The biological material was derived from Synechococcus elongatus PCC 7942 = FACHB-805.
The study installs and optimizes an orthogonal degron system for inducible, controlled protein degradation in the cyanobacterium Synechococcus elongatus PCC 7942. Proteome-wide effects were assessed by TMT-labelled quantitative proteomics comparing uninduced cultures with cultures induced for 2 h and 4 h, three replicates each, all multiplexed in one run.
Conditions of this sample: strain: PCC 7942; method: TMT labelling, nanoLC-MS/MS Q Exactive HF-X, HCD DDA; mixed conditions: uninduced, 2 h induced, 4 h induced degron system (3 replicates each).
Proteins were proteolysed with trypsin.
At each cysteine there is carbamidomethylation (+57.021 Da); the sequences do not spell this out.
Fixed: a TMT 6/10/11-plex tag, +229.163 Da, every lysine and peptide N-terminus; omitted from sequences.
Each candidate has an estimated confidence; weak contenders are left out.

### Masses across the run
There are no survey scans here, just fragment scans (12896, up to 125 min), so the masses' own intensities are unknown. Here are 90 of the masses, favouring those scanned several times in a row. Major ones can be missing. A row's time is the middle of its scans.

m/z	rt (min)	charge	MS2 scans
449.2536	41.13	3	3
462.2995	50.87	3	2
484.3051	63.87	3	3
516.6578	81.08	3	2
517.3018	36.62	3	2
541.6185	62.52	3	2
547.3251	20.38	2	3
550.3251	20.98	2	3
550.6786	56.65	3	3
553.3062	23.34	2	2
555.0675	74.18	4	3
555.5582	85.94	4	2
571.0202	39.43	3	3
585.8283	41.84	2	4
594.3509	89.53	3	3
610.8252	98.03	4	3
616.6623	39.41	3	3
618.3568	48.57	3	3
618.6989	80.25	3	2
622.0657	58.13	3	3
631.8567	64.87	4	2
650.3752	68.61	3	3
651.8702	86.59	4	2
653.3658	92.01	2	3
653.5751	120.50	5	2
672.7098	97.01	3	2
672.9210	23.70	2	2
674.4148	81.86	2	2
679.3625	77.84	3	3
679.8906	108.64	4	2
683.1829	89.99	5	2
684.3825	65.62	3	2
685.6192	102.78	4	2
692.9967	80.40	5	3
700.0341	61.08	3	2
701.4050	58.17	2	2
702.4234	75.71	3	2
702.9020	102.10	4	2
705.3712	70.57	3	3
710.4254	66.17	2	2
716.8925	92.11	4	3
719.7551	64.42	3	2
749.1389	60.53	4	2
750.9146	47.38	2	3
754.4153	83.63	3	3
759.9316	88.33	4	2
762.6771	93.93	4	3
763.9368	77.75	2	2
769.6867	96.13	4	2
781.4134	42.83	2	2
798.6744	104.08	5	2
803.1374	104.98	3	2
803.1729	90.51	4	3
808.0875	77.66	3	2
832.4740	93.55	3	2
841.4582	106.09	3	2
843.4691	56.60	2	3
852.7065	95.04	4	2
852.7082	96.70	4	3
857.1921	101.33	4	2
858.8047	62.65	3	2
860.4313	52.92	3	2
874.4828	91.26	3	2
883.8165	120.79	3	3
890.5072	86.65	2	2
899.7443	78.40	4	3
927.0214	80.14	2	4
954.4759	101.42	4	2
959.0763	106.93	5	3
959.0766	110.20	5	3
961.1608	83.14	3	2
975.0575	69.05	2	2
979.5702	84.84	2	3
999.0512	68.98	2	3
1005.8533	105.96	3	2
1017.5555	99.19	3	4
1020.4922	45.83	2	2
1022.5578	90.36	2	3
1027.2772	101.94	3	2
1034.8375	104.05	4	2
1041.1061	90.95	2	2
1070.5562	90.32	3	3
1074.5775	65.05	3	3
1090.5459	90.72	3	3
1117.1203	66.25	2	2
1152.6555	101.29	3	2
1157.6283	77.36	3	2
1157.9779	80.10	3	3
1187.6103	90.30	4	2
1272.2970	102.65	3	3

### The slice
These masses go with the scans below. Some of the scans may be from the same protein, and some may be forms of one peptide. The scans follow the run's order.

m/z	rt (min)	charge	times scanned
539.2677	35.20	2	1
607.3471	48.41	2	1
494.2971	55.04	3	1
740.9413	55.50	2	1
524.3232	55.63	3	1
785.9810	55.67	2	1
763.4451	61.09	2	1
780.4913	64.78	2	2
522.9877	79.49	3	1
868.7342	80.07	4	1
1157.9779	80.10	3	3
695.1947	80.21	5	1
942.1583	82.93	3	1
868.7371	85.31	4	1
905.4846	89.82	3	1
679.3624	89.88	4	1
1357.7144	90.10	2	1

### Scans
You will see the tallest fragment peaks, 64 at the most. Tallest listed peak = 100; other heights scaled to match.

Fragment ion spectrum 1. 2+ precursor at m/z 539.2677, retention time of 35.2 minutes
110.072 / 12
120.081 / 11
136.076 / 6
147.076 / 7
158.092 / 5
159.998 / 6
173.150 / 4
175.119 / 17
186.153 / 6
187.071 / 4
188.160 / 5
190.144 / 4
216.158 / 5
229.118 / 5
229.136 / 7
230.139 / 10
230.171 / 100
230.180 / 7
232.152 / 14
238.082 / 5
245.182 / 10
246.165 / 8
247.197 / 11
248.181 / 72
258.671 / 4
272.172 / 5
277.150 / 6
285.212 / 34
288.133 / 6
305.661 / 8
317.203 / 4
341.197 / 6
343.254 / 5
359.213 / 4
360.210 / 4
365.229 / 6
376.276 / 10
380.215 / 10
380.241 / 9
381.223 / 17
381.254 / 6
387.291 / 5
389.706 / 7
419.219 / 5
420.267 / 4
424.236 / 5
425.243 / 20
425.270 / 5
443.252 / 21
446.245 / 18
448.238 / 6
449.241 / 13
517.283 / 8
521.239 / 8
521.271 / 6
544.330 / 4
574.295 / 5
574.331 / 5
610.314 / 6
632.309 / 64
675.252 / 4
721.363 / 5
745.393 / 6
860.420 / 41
Candidate sequences:
  SEADIDAAG: 99%
From: Large ribosomal subunit protein bL21 (rplU, Q9Z3H5)
Ion assignments: y2 147.076, cleaved tag 230.171, b1 317.203, b2 446.245, b3 517.283, b4 632.309, b5 745.393, b6 860.420

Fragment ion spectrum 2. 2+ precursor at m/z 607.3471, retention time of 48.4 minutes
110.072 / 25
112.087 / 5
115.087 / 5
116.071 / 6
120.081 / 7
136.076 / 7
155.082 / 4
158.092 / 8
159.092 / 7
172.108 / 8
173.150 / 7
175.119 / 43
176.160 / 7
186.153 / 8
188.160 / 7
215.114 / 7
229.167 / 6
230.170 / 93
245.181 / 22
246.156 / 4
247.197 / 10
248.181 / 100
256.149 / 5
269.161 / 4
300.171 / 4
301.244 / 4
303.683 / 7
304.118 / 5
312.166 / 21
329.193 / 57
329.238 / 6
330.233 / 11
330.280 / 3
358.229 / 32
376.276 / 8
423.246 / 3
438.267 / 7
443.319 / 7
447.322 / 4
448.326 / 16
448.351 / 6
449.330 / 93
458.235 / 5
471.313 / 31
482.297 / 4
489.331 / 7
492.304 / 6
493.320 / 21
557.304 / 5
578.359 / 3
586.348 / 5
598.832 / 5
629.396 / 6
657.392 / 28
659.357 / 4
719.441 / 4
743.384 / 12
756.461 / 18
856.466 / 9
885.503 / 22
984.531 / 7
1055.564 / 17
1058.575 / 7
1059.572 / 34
Candidate sequences:
  QLWVEPGR: 99%
From: Large ribosomal subunit protein bL21 (rplU, Q9Z3H5)
Ion assignments: imm. R-NH3 112.087, y1-NH3 158.092, imm. W 159.092, y1 175.119, y2-NH3 215.114, cleaved tag 230.170, y3-NH3 312.166, y3 329.193, a1 330.233, b1 358.229, a2 443.319, y4 458.235, b2 471.313, y5 557.304, precursor-NH3++ 598.832, a3 629.396, b3 657.392, y6 743.384, b4 756.461, y7 856.466, b5 885.503

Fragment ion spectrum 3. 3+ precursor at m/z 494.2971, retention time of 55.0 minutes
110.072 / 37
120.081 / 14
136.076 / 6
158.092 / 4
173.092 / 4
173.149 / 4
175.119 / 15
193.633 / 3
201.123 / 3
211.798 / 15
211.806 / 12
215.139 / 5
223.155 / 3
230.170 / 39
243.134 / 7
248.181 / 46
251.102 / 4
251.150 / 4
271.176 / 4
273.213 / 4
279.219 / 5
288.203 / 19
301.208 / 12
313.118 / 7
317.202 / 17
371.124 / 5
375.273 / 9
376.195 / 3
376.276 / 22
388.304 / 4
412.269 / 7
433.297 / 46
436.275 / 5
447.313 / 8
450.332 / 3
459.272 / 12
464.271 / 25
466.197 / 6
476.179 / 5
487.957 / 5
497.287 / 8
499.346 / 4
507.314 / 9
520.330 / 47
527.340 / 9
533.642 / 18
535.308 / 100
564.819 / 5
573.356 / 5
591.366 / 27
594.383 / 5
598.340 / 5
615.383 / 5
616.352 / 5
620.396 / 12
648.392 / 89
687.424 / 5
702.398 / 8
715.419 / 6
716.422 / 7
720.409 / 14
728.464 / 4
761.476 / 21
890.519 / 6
Candidate sequences:
  AYAIIEASGK: 99%
From: Large ribosomal subunit protein bL21 (rplU, Q9Z3H5)
Ion assignments: imm. Y 136.076, internal-IE-CO 215.139, cleaved tag 230.170, internal-IE 243.134, a1 273.213, b1 301.208, y1 376.276, y2 433.297, a2 436.275, b2 464.271, a3 507.314, y3 520.330, b3 535.308, y4-H2O 573.356, y4 591.366, a4 620.396, b4 648.392, y5-H2O 702.398, y5 720.409, b5 761.476, b6 890.519

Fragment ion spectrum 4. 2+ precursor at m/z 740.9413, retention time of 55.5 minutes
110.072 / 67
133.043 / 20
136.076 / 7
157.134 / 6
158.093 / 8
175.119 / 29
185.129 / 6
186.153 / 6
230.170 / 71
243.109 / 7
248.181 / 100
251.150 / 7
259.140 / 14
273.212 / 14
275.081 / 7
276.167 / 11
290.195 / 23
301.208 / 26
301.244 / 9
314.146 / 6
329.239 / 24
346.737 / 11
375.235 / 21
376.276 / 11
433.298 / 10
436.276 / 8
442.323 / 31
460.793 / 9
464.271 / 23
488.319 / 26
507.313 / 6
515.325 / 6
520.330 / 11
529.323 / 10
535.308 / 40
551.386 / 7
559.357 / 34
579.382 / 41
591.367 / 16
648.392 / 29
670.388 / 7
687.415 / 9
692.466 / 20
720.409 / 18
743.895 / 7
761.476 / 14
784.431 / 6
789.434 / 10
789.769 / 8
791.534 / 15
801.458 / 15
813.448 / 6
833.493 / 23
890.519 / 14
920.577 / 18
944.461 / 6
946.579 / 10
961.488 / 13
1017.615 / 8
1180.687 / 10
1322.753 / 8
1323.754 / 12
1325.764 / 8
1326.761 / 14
Same neutral mass as scan 3, in a different charge state and at about the same time. The peaks in common include scan 3's b4, b5, b6, y1, y2, y3, y4 and y5.
Candidate sequences:
  AYAIIEASGK: 99%
From: Large ribosomal subunit protein bL21 (rplU, Q9Z3H5)
Ion assignments: imm. Y 136.076, cleaved tag 230.170, a1 273.212, b1 301.208, y1 376.276, y2 433.298, a2 436.276, b2 464.271, a3 507.313, y3 520.330, b3 535.308, y4 591.367, b4 648.392, y5 720.409, b5 761.476, y6 833.493, b6 890.519, y7 946.579, y8 1017.615, y9 1180.687

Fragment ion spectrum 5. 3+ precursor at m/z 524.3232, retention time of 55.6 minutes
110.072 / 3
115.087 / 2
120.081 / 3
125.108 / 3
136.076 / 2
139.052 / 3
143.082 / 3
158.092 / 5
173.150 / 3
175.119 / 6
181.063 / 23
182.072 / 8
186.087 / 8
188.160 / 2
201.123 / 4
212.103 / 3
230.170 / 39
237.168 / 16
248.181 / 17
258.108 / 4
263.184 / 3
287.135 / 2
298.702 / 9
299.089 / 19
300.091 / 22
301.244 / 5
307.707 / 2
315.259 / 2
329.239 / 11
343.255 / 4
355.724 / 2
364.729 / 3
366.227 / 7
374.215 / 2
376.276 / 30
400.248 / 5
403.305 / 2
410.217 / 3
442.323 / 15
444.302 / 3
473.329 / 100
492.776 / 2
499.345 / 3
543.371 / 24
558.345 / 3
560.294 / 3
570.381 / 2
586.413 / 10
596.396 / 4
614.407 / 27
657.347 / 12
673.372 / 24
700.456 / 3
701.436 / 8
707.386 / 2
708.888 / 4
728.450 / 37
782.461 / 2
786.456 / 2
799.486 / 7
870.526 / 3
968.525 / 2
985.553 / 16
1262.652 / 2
Candidate sequences:
  VLTANAADLPK: 99%
From: Large ribosomal subunit protein bL21 (rplU, Q9Z3H5)
Ion assignments: internal-AA-CO 115.087, internal-AA 143.082, internal-AN-CO 158.092, internal-AN 186.087, cleaved tag 230.170, y2++ 237.168, internal-AAD 258.108, internal-TAN 287.135, a1 301.244, b1 329.239, y1 376.276, b2 442.323, y2 473.329, b3 543.371, y3 586.413, b4-H2O 596.396, b4 614.407, a5 700.456, y4 701.436, b5 728.450, b6-NH3 782.461, b6 799.486, b7 870.526, b8-NH3 968.525, b8 985.553

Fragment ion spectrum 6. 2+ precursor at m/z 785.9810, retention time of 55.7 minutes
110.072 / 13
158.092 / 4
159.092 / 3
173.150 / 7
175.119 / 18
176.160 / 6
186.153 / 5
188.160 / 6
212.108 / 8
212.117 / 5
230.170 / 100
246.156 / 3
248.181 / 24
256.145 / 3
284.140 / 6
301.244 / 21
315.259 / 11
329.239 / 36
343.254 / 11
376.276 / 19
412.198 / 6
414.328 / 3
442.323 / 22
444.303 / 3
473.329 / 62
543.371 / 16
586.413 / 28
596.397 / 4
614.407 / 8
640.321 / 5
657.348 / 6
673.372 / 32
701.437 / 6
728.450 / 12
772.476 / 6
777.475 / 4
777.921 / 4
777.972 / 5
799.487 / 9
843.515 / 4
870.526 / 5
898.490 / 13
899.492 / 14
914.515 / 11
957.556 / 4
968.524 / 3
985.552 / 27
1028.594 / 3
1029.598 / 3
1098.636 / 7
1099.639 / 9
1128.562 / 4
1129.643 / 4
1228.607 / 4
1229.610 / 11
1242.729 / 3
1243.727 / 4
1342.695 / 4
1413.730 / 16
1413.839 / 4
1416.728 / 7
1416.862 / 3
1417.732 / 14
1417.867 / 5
Same neutral mass as scan 5, at another charge and at about the same time. Shared peaks include scan 5's b5, b6, b7, b8, y1, y2, y3 and y4.
Candidate sequences:
  VLTANAADLPK: 99%
From: Large ribosomal subunit protein bL21 (rplU, Q9Z3H5)
Ion assignments: cleaved tag 230.170, a1 301.244, b1 329.239, y1 376.276, a2 414.328, b2 442.323, y2 473.329, b3 543.371, y3 586.413, b4-H2O 596.397, b4 614.407, y4 701.437, b5 728.450, y5 772.476, precursor-NH3++ 777.475, precursor-NH3++ M+1 777.972, b6 799.487, y6 843.515, b7 870.526, y7 957.556, b8-NH3 968.524, b8 985.552, y8 1028.594, y8 M+1 1029.598, b9 1098.636, b9 M+1 1099.639, y9 1129.643, y10 1242.729, y10 M+1 1243.727
Likely interfering peptide: LTNDIQPWQAR (2+, m/z 785.93): y1 175.119, y2 246.156, b2 444.303, y5 657.348, b4 673.372, y7 898.490, b6 914.515, y10 1228.607

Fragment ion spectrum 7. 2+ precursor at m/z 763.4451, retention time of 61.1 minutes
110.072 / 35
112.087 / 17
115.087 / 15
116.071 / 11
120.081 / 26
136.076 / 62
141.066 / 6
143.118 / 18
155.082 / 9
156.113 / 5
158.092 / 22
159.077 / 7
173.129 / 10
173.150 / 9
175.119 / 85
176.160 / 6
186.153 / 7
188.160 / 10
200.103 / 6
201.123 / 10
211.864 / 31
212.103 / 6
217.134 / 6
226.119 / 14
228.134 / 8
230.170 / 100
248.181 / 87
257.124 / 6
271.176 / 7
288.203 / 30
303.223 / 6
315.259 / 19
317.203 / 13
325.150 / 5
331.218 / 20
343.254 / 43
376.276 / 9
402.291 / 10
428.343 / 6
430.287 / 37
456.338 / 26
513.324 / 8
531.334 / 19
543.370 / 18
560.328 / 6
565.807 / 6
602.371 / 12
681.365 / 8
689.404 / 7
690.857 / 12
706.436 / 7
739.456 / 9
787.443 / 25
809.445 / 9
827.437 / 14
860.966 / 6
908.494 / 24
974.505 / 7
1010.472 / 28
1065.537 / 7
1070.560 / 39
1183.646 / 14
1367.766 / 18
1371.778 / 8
Candidate sequences:
  LLPADQNLSGLR: 90%
From: Extracellular solute-binding protein, family 3 (Synpcc7942_0076, Q31S61)
Ion assignments: imm. R-NH3 112.087, y1-NH3 158.092, y1 175.119, cleaved tag 230.170, y2-NH3 271.176, y2 288.203, a1 315.259, b1 343.254, a2 428.343, b2 456.338, b5 739.456, y7 787.443, y10 1070.560, y11 1183.646

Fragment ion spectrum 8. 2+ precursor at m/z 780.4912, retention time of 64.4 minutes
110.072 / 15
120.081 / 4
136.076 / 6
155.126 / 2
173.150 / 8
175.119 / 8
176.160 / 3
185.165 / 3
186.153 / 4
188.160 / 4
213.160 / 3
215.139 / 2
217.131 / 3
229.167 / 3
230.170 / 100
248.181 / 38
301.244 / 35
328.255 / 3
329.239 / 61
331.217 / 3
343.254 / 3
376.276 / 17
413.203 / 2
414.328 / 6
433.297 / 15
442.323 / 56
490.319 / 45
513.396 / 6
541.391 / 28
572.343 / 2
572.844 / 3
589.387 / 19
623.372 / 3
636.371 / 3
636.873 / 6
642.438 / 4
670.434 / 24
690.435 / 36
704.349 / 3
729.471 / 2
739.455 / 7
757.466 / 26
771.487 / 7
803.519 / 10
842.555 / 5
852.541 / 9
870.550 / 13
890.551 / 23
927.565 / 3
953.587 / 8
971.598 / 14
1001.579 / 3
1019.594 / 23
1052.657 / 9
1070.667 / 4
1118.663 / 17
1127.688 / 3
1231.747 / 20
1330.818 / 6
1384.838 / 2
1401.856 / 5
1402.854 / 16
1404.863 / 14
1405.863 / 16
Candidate sequences:
  VLVESITVGGK: 99%
From: Large ribosomal subunit protein bL21 (rplU, Q9Z3H5)
Ion assignments: internal-LV-CO 185.165, internal-LV 213.160, internal-IT 215.139, cleaved tag 230.170, a1 301.244, b1 329.239, y1 376.276, a2 414.328, y2 433.297, b2 442.323, y3 490.319, a3 513.396, b3 541.391, y4 589.387, a4 642.438, b4 670.434, y5 690.435, a5 729.471, b5-H2O 739.455, b5 757.466, precursor-H2O++ 771.487, y6 803.519, a6 842.555, b6-H2O 852.541, b6 870.550, y7 890.551, b7-H2O 953.587, b7 971.598, y8-H2O 1001.579, y8 1019.594, b8-H2O 1052.657, b8 1070.667, y9 1118.663, b9 1127.688, y10 1231.747

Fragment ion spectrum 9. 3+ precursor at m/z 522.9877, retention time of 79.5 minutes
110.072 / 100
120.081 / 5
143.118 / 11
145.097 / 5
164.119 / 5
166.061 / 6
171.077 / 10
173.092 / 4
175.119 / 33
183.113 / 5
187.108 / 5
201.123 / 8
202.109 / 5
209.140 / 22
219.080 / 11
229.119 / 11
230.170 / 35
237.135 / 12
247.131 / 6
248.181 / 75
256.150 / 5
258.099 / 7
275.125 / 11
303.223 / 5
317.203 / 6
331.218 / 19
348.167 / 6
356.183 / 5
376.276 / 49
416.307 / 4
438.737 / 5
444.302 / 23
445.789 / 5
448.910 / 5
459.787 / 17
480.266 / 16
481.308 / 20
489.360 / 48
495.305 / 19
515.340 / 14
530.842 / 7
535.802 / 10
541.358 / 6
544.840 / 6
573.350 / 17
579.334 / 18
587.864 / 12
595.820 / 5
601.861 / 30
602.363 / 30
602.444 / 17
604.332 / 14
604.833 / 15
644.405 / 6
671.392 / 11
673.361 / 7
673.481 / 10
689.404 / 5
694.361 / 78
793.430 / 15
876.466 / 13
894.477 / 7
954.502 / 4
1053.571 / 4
Candidate sequences:
  SYVDVTALLK: 99%
From: Extracellular solute-binding protein, family 3 (Synpcc7942_0076, Q31S61)
Ion assignments: cleaved tag 230.170, b1 317.203, y1 376.276, b2 480.266, y2 489.360, b3 579.334, y3 602.444, y4 673.481, b4 694.361, b5 793.430, b6-H2O 876.466, b6 894.477

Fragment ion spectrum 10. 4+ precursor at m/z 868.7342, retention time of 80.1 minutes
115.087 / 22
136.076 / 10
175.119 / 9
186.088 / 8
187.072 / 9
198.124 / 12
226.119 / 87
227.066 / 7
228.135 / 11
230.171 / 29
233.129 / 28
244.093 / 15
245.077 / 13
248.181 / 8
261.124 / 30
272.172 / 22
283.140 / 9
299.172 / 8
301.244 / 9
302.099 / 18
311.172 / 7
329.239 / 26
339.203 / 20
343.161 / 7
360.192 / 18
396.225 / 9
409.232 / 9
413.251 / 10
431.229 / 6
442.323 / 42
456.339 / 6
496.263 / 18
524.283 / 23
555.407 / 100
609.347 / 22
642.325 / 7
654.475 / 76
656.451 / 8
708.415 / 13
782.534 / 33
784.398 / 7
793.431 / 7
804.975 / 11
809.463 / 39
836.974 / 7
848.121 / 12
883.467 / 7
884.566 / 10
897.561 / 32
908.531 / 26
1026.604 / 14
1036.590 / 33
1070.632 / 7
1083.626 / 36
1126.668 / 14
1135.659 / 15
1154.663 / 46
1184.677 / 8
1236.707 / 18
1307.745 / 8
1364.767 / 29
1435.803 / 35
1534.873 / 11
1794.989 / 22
Candidate sequences:
  VLLVQDEGAPQIGQPYVAGATVQVTVLSHPR: 99%
From: Large ribosomal subunit protein bL21 (rplU, Q9Z3H5)
Ion assignments: imm. Y 136.076, y1 175.119, internal-GQ 186.088, internal-EG 187.072, internal-PQ-CO 198.124, internal-PQ 226.119, internal-DE-H2O 227.066, internal-VQ 228.135, cleaved tag 230.171, internal-PY-CO 233.129, internal-QD 244.093, internal-DE 245.077, internal-PY 261.124, y2 272.172, internal-GQP 283.140, internal-QIG 299.172, a1 301.244, internal-DEG 302.099, b1 329.239, internal-PQI 339.203, internal-VQD 343.161, internal-PYV 360.192, internal-PQIG 396.225, y3 409.232, internal-PYVA 431.229, b2 442.323, y4 496.263, internal-PQIGQ 524.283, b3 555.407, y5 609.347, b4 654.475, y6 708.415, b5 782.534, y7 809.463, b6 897.561, y8 908.531, b7 1026.604, y9 1036.590, b8 1083.626, a9 1126.668, y10 1135.659, b9 1154.663, y11 1236.707, y12 1307.745, y13 1364.767, y14 1435.803, y15 1534.873, y17 1794.989

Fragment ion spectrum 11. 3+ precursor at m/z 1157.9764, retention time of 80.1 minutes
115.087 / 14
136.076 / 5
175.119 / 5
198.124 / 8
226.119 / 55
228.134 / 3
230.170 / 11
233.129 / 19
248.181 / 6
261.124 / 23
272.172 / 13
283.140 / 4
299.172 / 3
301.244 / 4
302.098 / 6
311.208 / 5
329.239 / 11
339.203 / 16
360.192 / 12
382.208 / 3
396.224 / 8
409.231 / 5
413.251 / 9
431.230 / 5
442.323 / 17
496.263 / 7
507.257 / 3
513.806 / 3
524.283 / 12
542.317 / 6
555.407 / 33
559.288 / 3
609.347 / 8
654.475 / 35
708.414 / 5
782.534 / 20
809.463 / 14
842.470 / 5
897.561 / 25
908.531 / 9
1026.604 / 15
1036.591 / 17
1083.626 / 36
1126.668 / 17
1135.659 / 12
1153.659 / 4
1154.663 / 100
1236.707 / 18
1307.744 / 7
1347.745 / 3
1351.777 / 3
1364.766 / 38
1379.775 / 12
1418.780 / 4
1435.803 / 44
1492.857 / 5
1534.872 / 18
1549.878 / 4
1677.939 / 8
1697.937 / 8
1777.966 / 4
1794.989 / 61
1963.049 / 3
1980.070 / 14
The same neutral mass as scan 10, at another charge and at about the same time. The peaks in common include scan 10's y9, y10, y11, y12, y13, y14, y15 and y17.
Candidate sequences:
  VLLVQDEGAPQIGQPYVAGATVQVTVLSHPR: 99%
From: Large ribosomal subunit protein bL21 (rplU, Q9Z3H5)
Ion assignments: imm. Y 136.076, y1 175.119, internal-PQ-CO 198.124, internal-PQ 226.119, internal-VQ 228.134, cleaved tag 230.170, internal-PY-CO 233.129, internal-PY 261.124, y2 272.172, internal-GQP 283.140, internal-QIG 299.172, a1 301.244, internal-DEG 302.098, b1 329.239, internal-PQI 339.203, internal-PYV 360.192, internal-PQIG 396.224, y3 409.231, internal-PYVA 431.230, b2 442.323, y4 496.263, internal-PQIGQ 524.283, b3 555.407, internal-PYVAGA 559.288, y5 609.347, b4 654.475, y6 708.414, b5 782.534, y7 809.463, b6 897.561, y8 908.531, b7 1026.604, y9 1036.591, b8 1083.626, a9 1126.668, y10 1135.659, b9 1154.663, y11 1236.707, y12 1307.744, y13-NH3 1347.745, a11 1351.777, y13 1364.766, b11 1379.775, y14-NH3 1418.780, y14 1435.803, b12 1492.857, y15 1534.872, b13 1549.878, b14 1677.939, y16 1697.937, y17-NH3 1777.966, y17 1794.989, y19-NH3 1963.049, y19 1980.070

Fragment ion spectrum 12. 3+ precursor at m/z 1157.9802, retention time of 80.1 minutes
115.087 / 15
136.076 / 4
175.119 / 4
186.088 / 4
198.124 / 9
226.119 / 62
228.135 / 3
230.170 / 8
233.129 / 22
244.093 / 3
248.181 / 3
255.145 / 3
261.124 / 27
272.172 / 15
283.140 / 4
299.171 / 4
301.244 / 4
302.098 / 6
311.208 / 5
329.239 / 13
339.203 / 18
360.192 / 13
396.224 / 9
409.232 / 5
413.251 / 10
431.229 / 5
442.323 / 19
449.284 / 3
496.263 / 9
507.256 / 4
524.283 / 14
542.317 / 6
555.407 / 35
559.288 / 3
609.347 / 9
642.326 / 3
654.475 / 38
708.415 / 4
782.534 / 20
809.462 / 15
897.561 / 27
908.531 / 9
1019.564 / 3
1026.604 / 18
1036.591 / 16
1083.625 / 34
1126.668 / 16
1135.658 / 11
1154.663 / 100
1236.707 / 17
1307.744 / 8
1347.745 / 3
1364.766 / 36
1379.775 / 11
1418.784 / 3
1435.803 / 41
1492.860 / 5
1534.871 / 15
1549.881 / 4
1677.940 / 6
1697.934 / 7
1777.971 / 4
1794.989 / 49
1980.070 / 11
The same neutral mass as scan 10, in a different charge state and at about the same time. Shared peaks include that scan's y9, y10, y11, y12, y13, y14, y15 and y17.
Candidate sequences:
  VLLVQDEGAPQIGQPYVAGATVQVTVLSHPR: 99%
From: Large ribosomal subunit protein bL21 (rplU, Q9Z3H5)
Ion assignments: imm. Y 136.076, y1 175.119, internal-GQ 186.088, internal-PQ-CO 198.124, internal-PQ 226.119, internal-VQ 228.135, cleaved tag 230.170, internal-PY-CO 233.129, internal-QD 244.093, y2-NH3 255.145, internal-PY 261.124, y2 272.172, internal-GQP 283.140, internal-QIG 299.171, a1 301.244, internal-DEG 302.098, b1 329.239, internal-PQI 339.203, internal-PYV 360.192, internal-PQIG 396.224, y3 409.232, internal-PYVA 431.229, b2 442.323, y4 496.263, internal-PQIGQ 524.283, b3 555.407, internal-PYVAGA 559.288, y5 609.347, b4 654.475, y6 708.415, b5 782.534, y7 809.462, b6 897.561, y8 908.531, y9-NH3 1019.564, b7 1026.604, y9 1036.591, b8 1083.625, a9 1126.668, y10 1135.658, b9 1154.663, y11 1236.707, y12 1307.744, y13-NH3 1347.745, y13 1364.766, b11 1379.775, y14-NH3 1418.784, y14 1435.803, b12 1492.860, y15 1534.871, b13 1549.881, b14 1677.940, y16 1697.934, y17-NH3 1777.971, y17 1794.989, y19 1980.070

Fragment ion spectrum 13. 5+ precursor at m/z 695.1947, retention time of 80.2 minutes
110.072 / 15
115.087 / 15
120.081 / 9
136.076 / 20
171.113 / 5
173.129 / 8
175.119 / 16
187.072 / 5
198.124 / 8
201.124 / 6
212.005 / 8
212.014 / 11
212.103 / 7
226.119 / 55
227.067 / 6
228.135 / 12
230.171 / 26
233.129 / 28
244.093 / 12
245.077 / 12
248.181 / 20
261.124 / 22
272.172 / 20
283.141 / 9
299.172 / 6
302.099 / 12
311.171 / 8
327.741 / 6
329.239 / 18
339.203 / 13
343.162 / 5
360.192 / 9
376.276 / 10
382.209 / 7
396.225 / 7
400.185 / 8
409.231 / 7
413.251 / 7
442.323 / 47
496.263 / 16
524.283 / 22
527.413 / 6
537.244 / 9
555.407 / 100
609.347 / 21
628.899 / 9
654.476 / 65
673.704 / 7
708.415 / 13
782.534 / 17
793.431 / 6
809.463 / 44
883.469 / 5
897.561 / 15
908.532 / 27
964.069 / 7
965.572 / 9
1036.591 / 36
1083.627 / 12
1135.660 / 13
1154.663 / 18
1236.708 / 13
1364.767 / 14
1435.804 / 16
The same neutral mass as scan 12, in a different charge state and at about the same time. Shared peaks include scan 12's y6, y7, y8, y9, y10, y11, y13 and y14.
Candidate sequences:
  VLLVQDEGAPQIGQPYVAGATVQVTVLSHPR: 99%
From: Large ribosomal subunit protein bL21 (rplU, Q9Z3H5)
Ion assignments: imm. H 110.072, imm. Y 136.076, internal-IG 171.113, internal-TV-CO 173.129, y1 175.119, internal-EG 187.072, internal-PQ-CO 198.124, internal-TV 201.124, internal-PQ 226.119, internal-DE-H2O 227.067, internal-VQ 228.135, cleaved tag 230.171, internal-PY-CO 233.129, internal-QD 244.093, internal-DE 245.077, internal-PY 261.124, y2 272.172, internal-GQP 283.141, internal-QIG 299.172, internal-DEG 302.099, b1 329.239, internal-PQI 339.203, internal-VQD 343.162, internal-PYV 360.192, internal-PQIG 396.225, y3 409.231, b2 442.323, y4 496.263, internal-PQIGQ 524.283, a3 527.413, b3 555.407, y5 609.347, b4 654.476, y6 708.415, b5 782.534, y7 809.463, b6 897.561, y8 908.532, y9 1036.591, b8 1083.627, y10 1135.660, b9 1154.663, y11 1236.708, y13 1364.767, y14 1435.804

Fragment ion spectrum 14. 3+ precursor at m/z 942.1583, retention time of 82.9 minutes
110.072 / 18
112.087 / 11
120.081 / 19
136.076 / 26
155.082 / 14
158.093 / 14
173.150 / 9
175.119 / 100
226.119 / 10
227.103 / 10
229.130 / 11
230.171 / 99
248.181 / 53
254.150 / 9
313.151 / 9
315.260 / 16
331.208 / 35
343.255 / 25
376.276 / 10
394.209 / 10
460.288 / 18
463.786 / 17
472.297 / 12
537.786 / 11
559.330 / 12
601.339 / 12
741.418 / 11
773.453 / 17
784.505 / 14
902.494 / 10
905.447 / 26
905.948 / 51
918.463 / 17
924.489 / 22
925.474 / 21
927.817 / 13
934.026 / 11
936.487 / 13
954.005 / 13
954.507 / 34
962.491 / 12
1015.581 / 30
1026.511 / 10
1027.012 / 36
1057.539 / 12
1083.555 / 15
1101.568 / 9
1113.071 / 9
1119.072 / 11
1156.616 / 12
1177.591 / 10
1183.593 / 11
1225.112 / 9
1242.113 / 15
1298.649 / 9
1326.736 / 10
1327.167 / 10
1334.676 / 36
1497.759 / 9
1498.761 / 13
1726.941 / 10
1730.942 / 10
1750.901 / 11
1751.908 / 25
Candidate sequences:
  IEETTDRPGVYGFDIELAETIAR: 99%
From: Extracellular solute-binding protein, family 3 (Synpcc7942_0076, Q31S61)
Ion assignments: imm. R-NH3 112.087, imm. F 120.081, imm. Y 136.076, y1-NH3 158.093, y1 175.119, y2-NH3 229.130, cleaved tag 230.171, internal-PGV 254.150, a1 315.260, b1 343.255, y4 460.288, b2 472.297, b7++ 537.786, b3 601.339, y7 773.453, y8 902.494, b14++ 905.447, b14++ M+1 905.948, b6 918.463, precursor-NH3+++ 936.487, y17++ 954.005, y9 1015.581, b16++ 1026.511, b7-NH3 1057.539, b20-NH3++ 1225.112, y13 1497.759, y13 M+1 1498.761, y16 1750.901

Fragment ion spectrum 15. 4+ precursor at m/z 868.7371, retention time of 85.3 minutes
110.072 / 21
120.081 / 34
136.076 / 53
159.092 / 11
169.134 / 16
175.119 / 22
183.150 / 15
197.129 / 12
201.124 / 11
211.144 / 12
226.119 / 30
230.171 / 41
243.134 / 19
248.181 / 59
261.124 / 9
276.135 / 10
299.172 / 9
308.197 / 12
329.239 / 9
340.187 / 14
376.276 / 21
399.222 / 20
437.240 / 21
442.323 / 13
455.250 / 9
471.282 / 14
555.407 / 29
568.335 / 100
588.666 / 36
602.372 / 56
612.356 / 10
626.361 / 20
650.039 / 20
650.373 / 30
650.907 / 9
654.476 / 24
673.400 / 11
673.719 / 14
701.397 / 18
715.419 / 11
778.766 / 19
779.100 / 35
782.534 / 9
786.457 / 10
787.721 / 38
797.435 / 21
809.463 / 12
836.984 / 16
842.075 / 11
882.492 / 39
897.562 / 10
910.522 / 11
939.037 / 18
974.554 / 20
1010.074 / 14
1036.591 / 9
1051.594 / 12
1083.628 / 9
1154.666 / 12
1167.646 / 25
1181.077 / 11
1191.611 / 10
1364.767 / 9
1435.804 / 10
The same neutral mass as scan 12, in a different charge state, but 5 min later. Shared peaks include that scan's b6, b8, b9, y1, y7, y9, y13 and y14.
Candidate sequences:
  VLLVQDEGAPQIGQPYVAGATVQVTVLSHPR: 90%
From: Large ribosomal subunit protein bL21 (rplU, Q9Z3H5)
Ion assignments: imm. H 110.072, imm. Y 136.076, y1 175.119, internal-GAP 226.119, cleaved tag 230.171, internal-QIG 299.172, b1 329.239, b2 442.323, b3 555.407, y10++ 568.335, b4 654.476, b5 782.534, y7 809.463, b6 897.562, y9 1036.591, b8 1083.628, b9 1154.666, y13 1364.767, y14 1435.804

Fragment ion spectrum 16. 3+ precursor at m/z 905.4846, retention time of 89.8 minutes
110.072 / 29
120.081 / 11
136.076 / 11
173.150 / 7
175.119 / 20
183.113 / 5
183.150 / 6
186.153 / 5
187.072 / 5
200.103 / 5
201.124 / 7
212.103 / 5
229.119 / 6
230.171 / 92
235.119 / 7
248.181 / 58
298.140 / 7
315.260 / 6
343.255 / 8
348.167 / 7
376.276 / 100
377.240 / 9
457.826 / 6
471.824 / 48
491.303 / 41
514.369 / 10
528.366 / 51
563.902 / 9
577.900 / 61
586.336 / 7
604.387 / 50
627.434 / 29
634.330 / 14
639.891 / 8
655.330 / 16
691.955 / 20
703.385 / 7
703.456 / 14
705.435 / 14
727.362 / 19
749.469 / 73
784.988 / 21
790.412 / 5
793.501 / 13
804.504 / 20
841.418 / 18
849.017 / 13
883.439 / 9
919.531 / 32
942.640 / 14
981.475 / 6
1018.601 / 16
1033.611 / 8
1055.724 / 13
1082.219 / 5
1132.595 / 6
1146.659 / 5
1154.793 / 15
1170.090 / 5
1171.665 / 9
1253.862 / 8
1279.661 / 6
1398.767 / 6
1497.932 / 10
Candidate sequences:
  FYDLDRLDADLDQSLTLDK: 99%
From: Large ribosomal subunit protein bL21 (rplU, Q9Z3H5)
Ion assignments: imm. F 120.081, imm. Y 136.076, cleaved tag 230.171, y1 376.276, b1 377.240, y2 491.303, y3 604.387, b8++ 634.330, b3 655.330, y4 705.435, b10++ 727.362, b12++ 841.418, b5 883.439, y7 1033.611, b18++ 1170.090
Likely interfering peptide: LKLEIVVEDAQVDTVIDK (3+, m/z 905.54): y4 703.456, y5 804.504, y6 919.531, b4 942.640, y7 1018.601, b5 1055.724, y8 1146.659, b6 1154.793, b7 1253.862, b9 1497.932

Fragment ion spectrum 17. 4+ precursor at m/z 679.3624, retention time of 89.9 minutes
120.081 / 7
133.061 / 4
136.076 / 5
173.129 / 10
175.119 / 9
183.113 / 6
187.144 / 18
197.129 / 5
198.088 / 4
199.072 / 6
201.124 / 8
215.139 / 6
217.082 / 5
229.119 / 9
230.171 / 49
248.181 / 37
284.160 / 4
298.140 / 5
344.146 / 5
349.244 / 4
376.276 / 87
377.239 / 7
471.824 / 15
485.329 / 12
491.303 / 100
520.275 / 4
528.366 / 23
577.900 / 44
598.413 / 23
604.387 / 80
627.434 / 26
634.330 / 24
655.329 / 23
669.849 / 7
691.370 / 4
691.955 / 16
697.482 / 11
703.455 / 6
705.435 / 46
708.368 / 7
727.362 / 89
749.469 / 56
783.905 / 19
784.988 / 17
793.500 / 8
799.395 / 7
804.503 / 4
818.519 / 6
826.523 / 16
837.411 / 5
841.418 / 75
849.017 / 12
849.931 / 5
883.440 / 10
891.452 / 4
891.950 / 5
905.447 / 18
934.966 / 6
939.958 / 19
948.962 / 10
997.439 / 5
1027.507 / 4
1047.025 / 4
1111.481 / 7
The same neutral mass as scan 16, at another charge and at about the same time. Recurring here: scan 16's b5, b8++, b10++, b12++, y1, y2, y3 and y4.
Candidate sequences:
  FYDLDRLDADLDQSLTLDK: 99%
From: Large ribosomal subunit protein bL21 (rplU, Q9Z3H5)
Ion assignments: imm. F 120.081, imm. Y 136.076, internal-SL-CO 173.129, internal-SL-H2O 183.113, internal-LT-CO 187.144, internal-LT-H2O 197.129, internal-SL 201.124, internal-LT 215.139, internal-DL 229.119, cleaved tag 230.171, internal-DLD 344.146, a1 349.244, y1 376.276, b1 377.239, y2 491.303, b6++ 520.275, y3 604.387, b8++ 634.330, b3 655.329, b9++ 669.849, y4 705.435, b10++ 727.362, b11++ 783.905, y5 818.519, b12++ 841.418, b5 883.440, b13++ 905.447, b14-H2O++ 939.958, b14++ 948.962, b16-H2O++ 1047.025

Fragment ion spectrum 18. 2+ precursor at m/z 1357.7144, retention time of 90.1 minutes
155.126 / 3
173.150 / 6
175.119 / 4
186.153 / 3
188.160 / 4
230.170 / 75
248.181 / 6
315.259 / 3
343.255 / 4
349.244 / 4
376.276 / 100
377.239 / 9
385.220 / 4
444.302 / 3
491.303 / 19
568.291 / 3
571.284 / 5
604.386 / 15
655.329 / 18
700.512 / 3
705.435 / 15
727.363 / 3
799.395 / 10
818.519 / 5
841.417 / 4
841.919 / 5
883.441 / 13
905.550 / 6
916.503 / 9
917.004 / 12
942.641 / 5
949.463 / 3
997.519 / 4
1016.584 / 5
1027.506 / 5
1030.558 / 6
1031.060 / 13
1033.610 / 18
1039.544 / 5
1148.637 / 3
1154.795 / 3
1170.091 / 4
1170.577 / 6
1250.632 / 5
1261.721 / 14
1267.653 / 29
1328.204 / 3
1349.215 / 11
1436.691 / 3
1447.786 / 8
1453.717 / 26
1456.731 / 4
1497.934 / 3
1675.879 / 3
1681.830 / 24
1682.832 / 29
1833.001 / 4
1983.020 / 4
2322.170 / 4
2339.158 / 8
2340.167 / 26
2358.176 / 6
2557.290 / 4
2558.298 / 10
The same neutral mass as scan 17, at another charge and at about the same time. Recurring here: that scan's b5, b10++, b12++, y1, y2, y3, y4 and y5.
Candidate sequences:
  FYDLDRLDADLDQSLTLDK: 99%
From: Large ribosomal subunit protein bL21 (rplU, Q9Z3H5)
Ion assignments: cleaved tag 230.170, a1 349.244, y1 376.276, b1 377.239, internal-LDR 385.220, y2 491.303, y3 604.386, b3 655.329, y4 705.435, b10++ 727.363, y5 818.519, b12++ 841.417, b12++ M+1 841.919, b5 883.441, y6 905.550, y14++ 916.503, y14++ M+1 917.004, y7-NH3 1016.584, y16++ 1030.558, y16++ M+1 1031.060, y7 1033.610, b6 1039.544, y8 1148.637, b18++ 1170.091, b8-NH3 1250.632, y9 1261.721, b8 1267.653, precursor-NH3++ 1349.215, b10-NH3 1436.691, y11 1447.786, b10 1453.717, b12 1681.830, b12 M+1 1682.832, b18 2339.158

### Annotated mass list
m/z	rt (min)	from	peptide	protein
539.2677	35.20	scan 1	SEADIDAAG	rplU
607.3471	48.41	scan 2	QLWVEPGR	rplU
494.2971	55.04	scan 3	AYAIIEASGK	rplU
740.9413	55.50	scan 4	AYAIIEASGK	rplU
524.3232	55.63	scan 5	VLTANAADLPK	rplU
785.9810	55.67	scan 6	VLTANAADLPK	rplU
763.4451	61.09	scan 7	LLPADQNLSGLR	Extracellular solute-binding protein, family 3 (Q31S61)
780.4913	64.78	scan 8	VLVESITVGGK	rplU
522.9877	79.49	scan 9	SYVDVTALLK	Extracellular solute-binding protein, family 3 (Q31S61)
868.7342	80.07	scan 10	VLLVQDEGAPQIGQPYVAGATVQVTVLSHPR	rplU
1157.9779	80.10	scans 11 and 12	VLLVQDEGAPQIGQPYVAGATVQVTVLSHPR	rplU
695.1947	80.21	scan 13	VLLVQDEGAPQIGQPYVAGATVQVTVLSHPR	rplU
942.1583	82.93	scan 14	IEETTDRPGVYGFDIELAETIAR	Extracellular solute-binding protein, family 3 (Q31S61)
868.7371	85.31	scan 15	VLLVQDEGAPQIGQPYVAGATVQVTVLSHPR	rplU
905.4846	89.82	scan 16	FYDLDRLDADLDQSLTLDK	rplU
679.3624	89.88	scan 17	FYDLDRLDADLDQSLTLDK	rplU
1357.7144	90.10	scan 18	FYDLDRLDADLDQSLTLDK	rplU

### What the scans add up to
- Scans 1, 2, 3, 4, 5, 6, 8, 10, 11, 12, 13, 15, 16, 17 and 18: 7 peptides of Large ribosomal subunit protein bL21 (rplU, Q9Z3H5). These scans cover residues 2-69 and 97-127 of its 127 residues.
- Scans 7, 9 and 14: 3 peptides of Extracellular solute-binding protein, family 3 (Synpcc7942_0076, Q31S61). These scans cover residues 43-65, 127-138 and 165-174 of its 253 residues.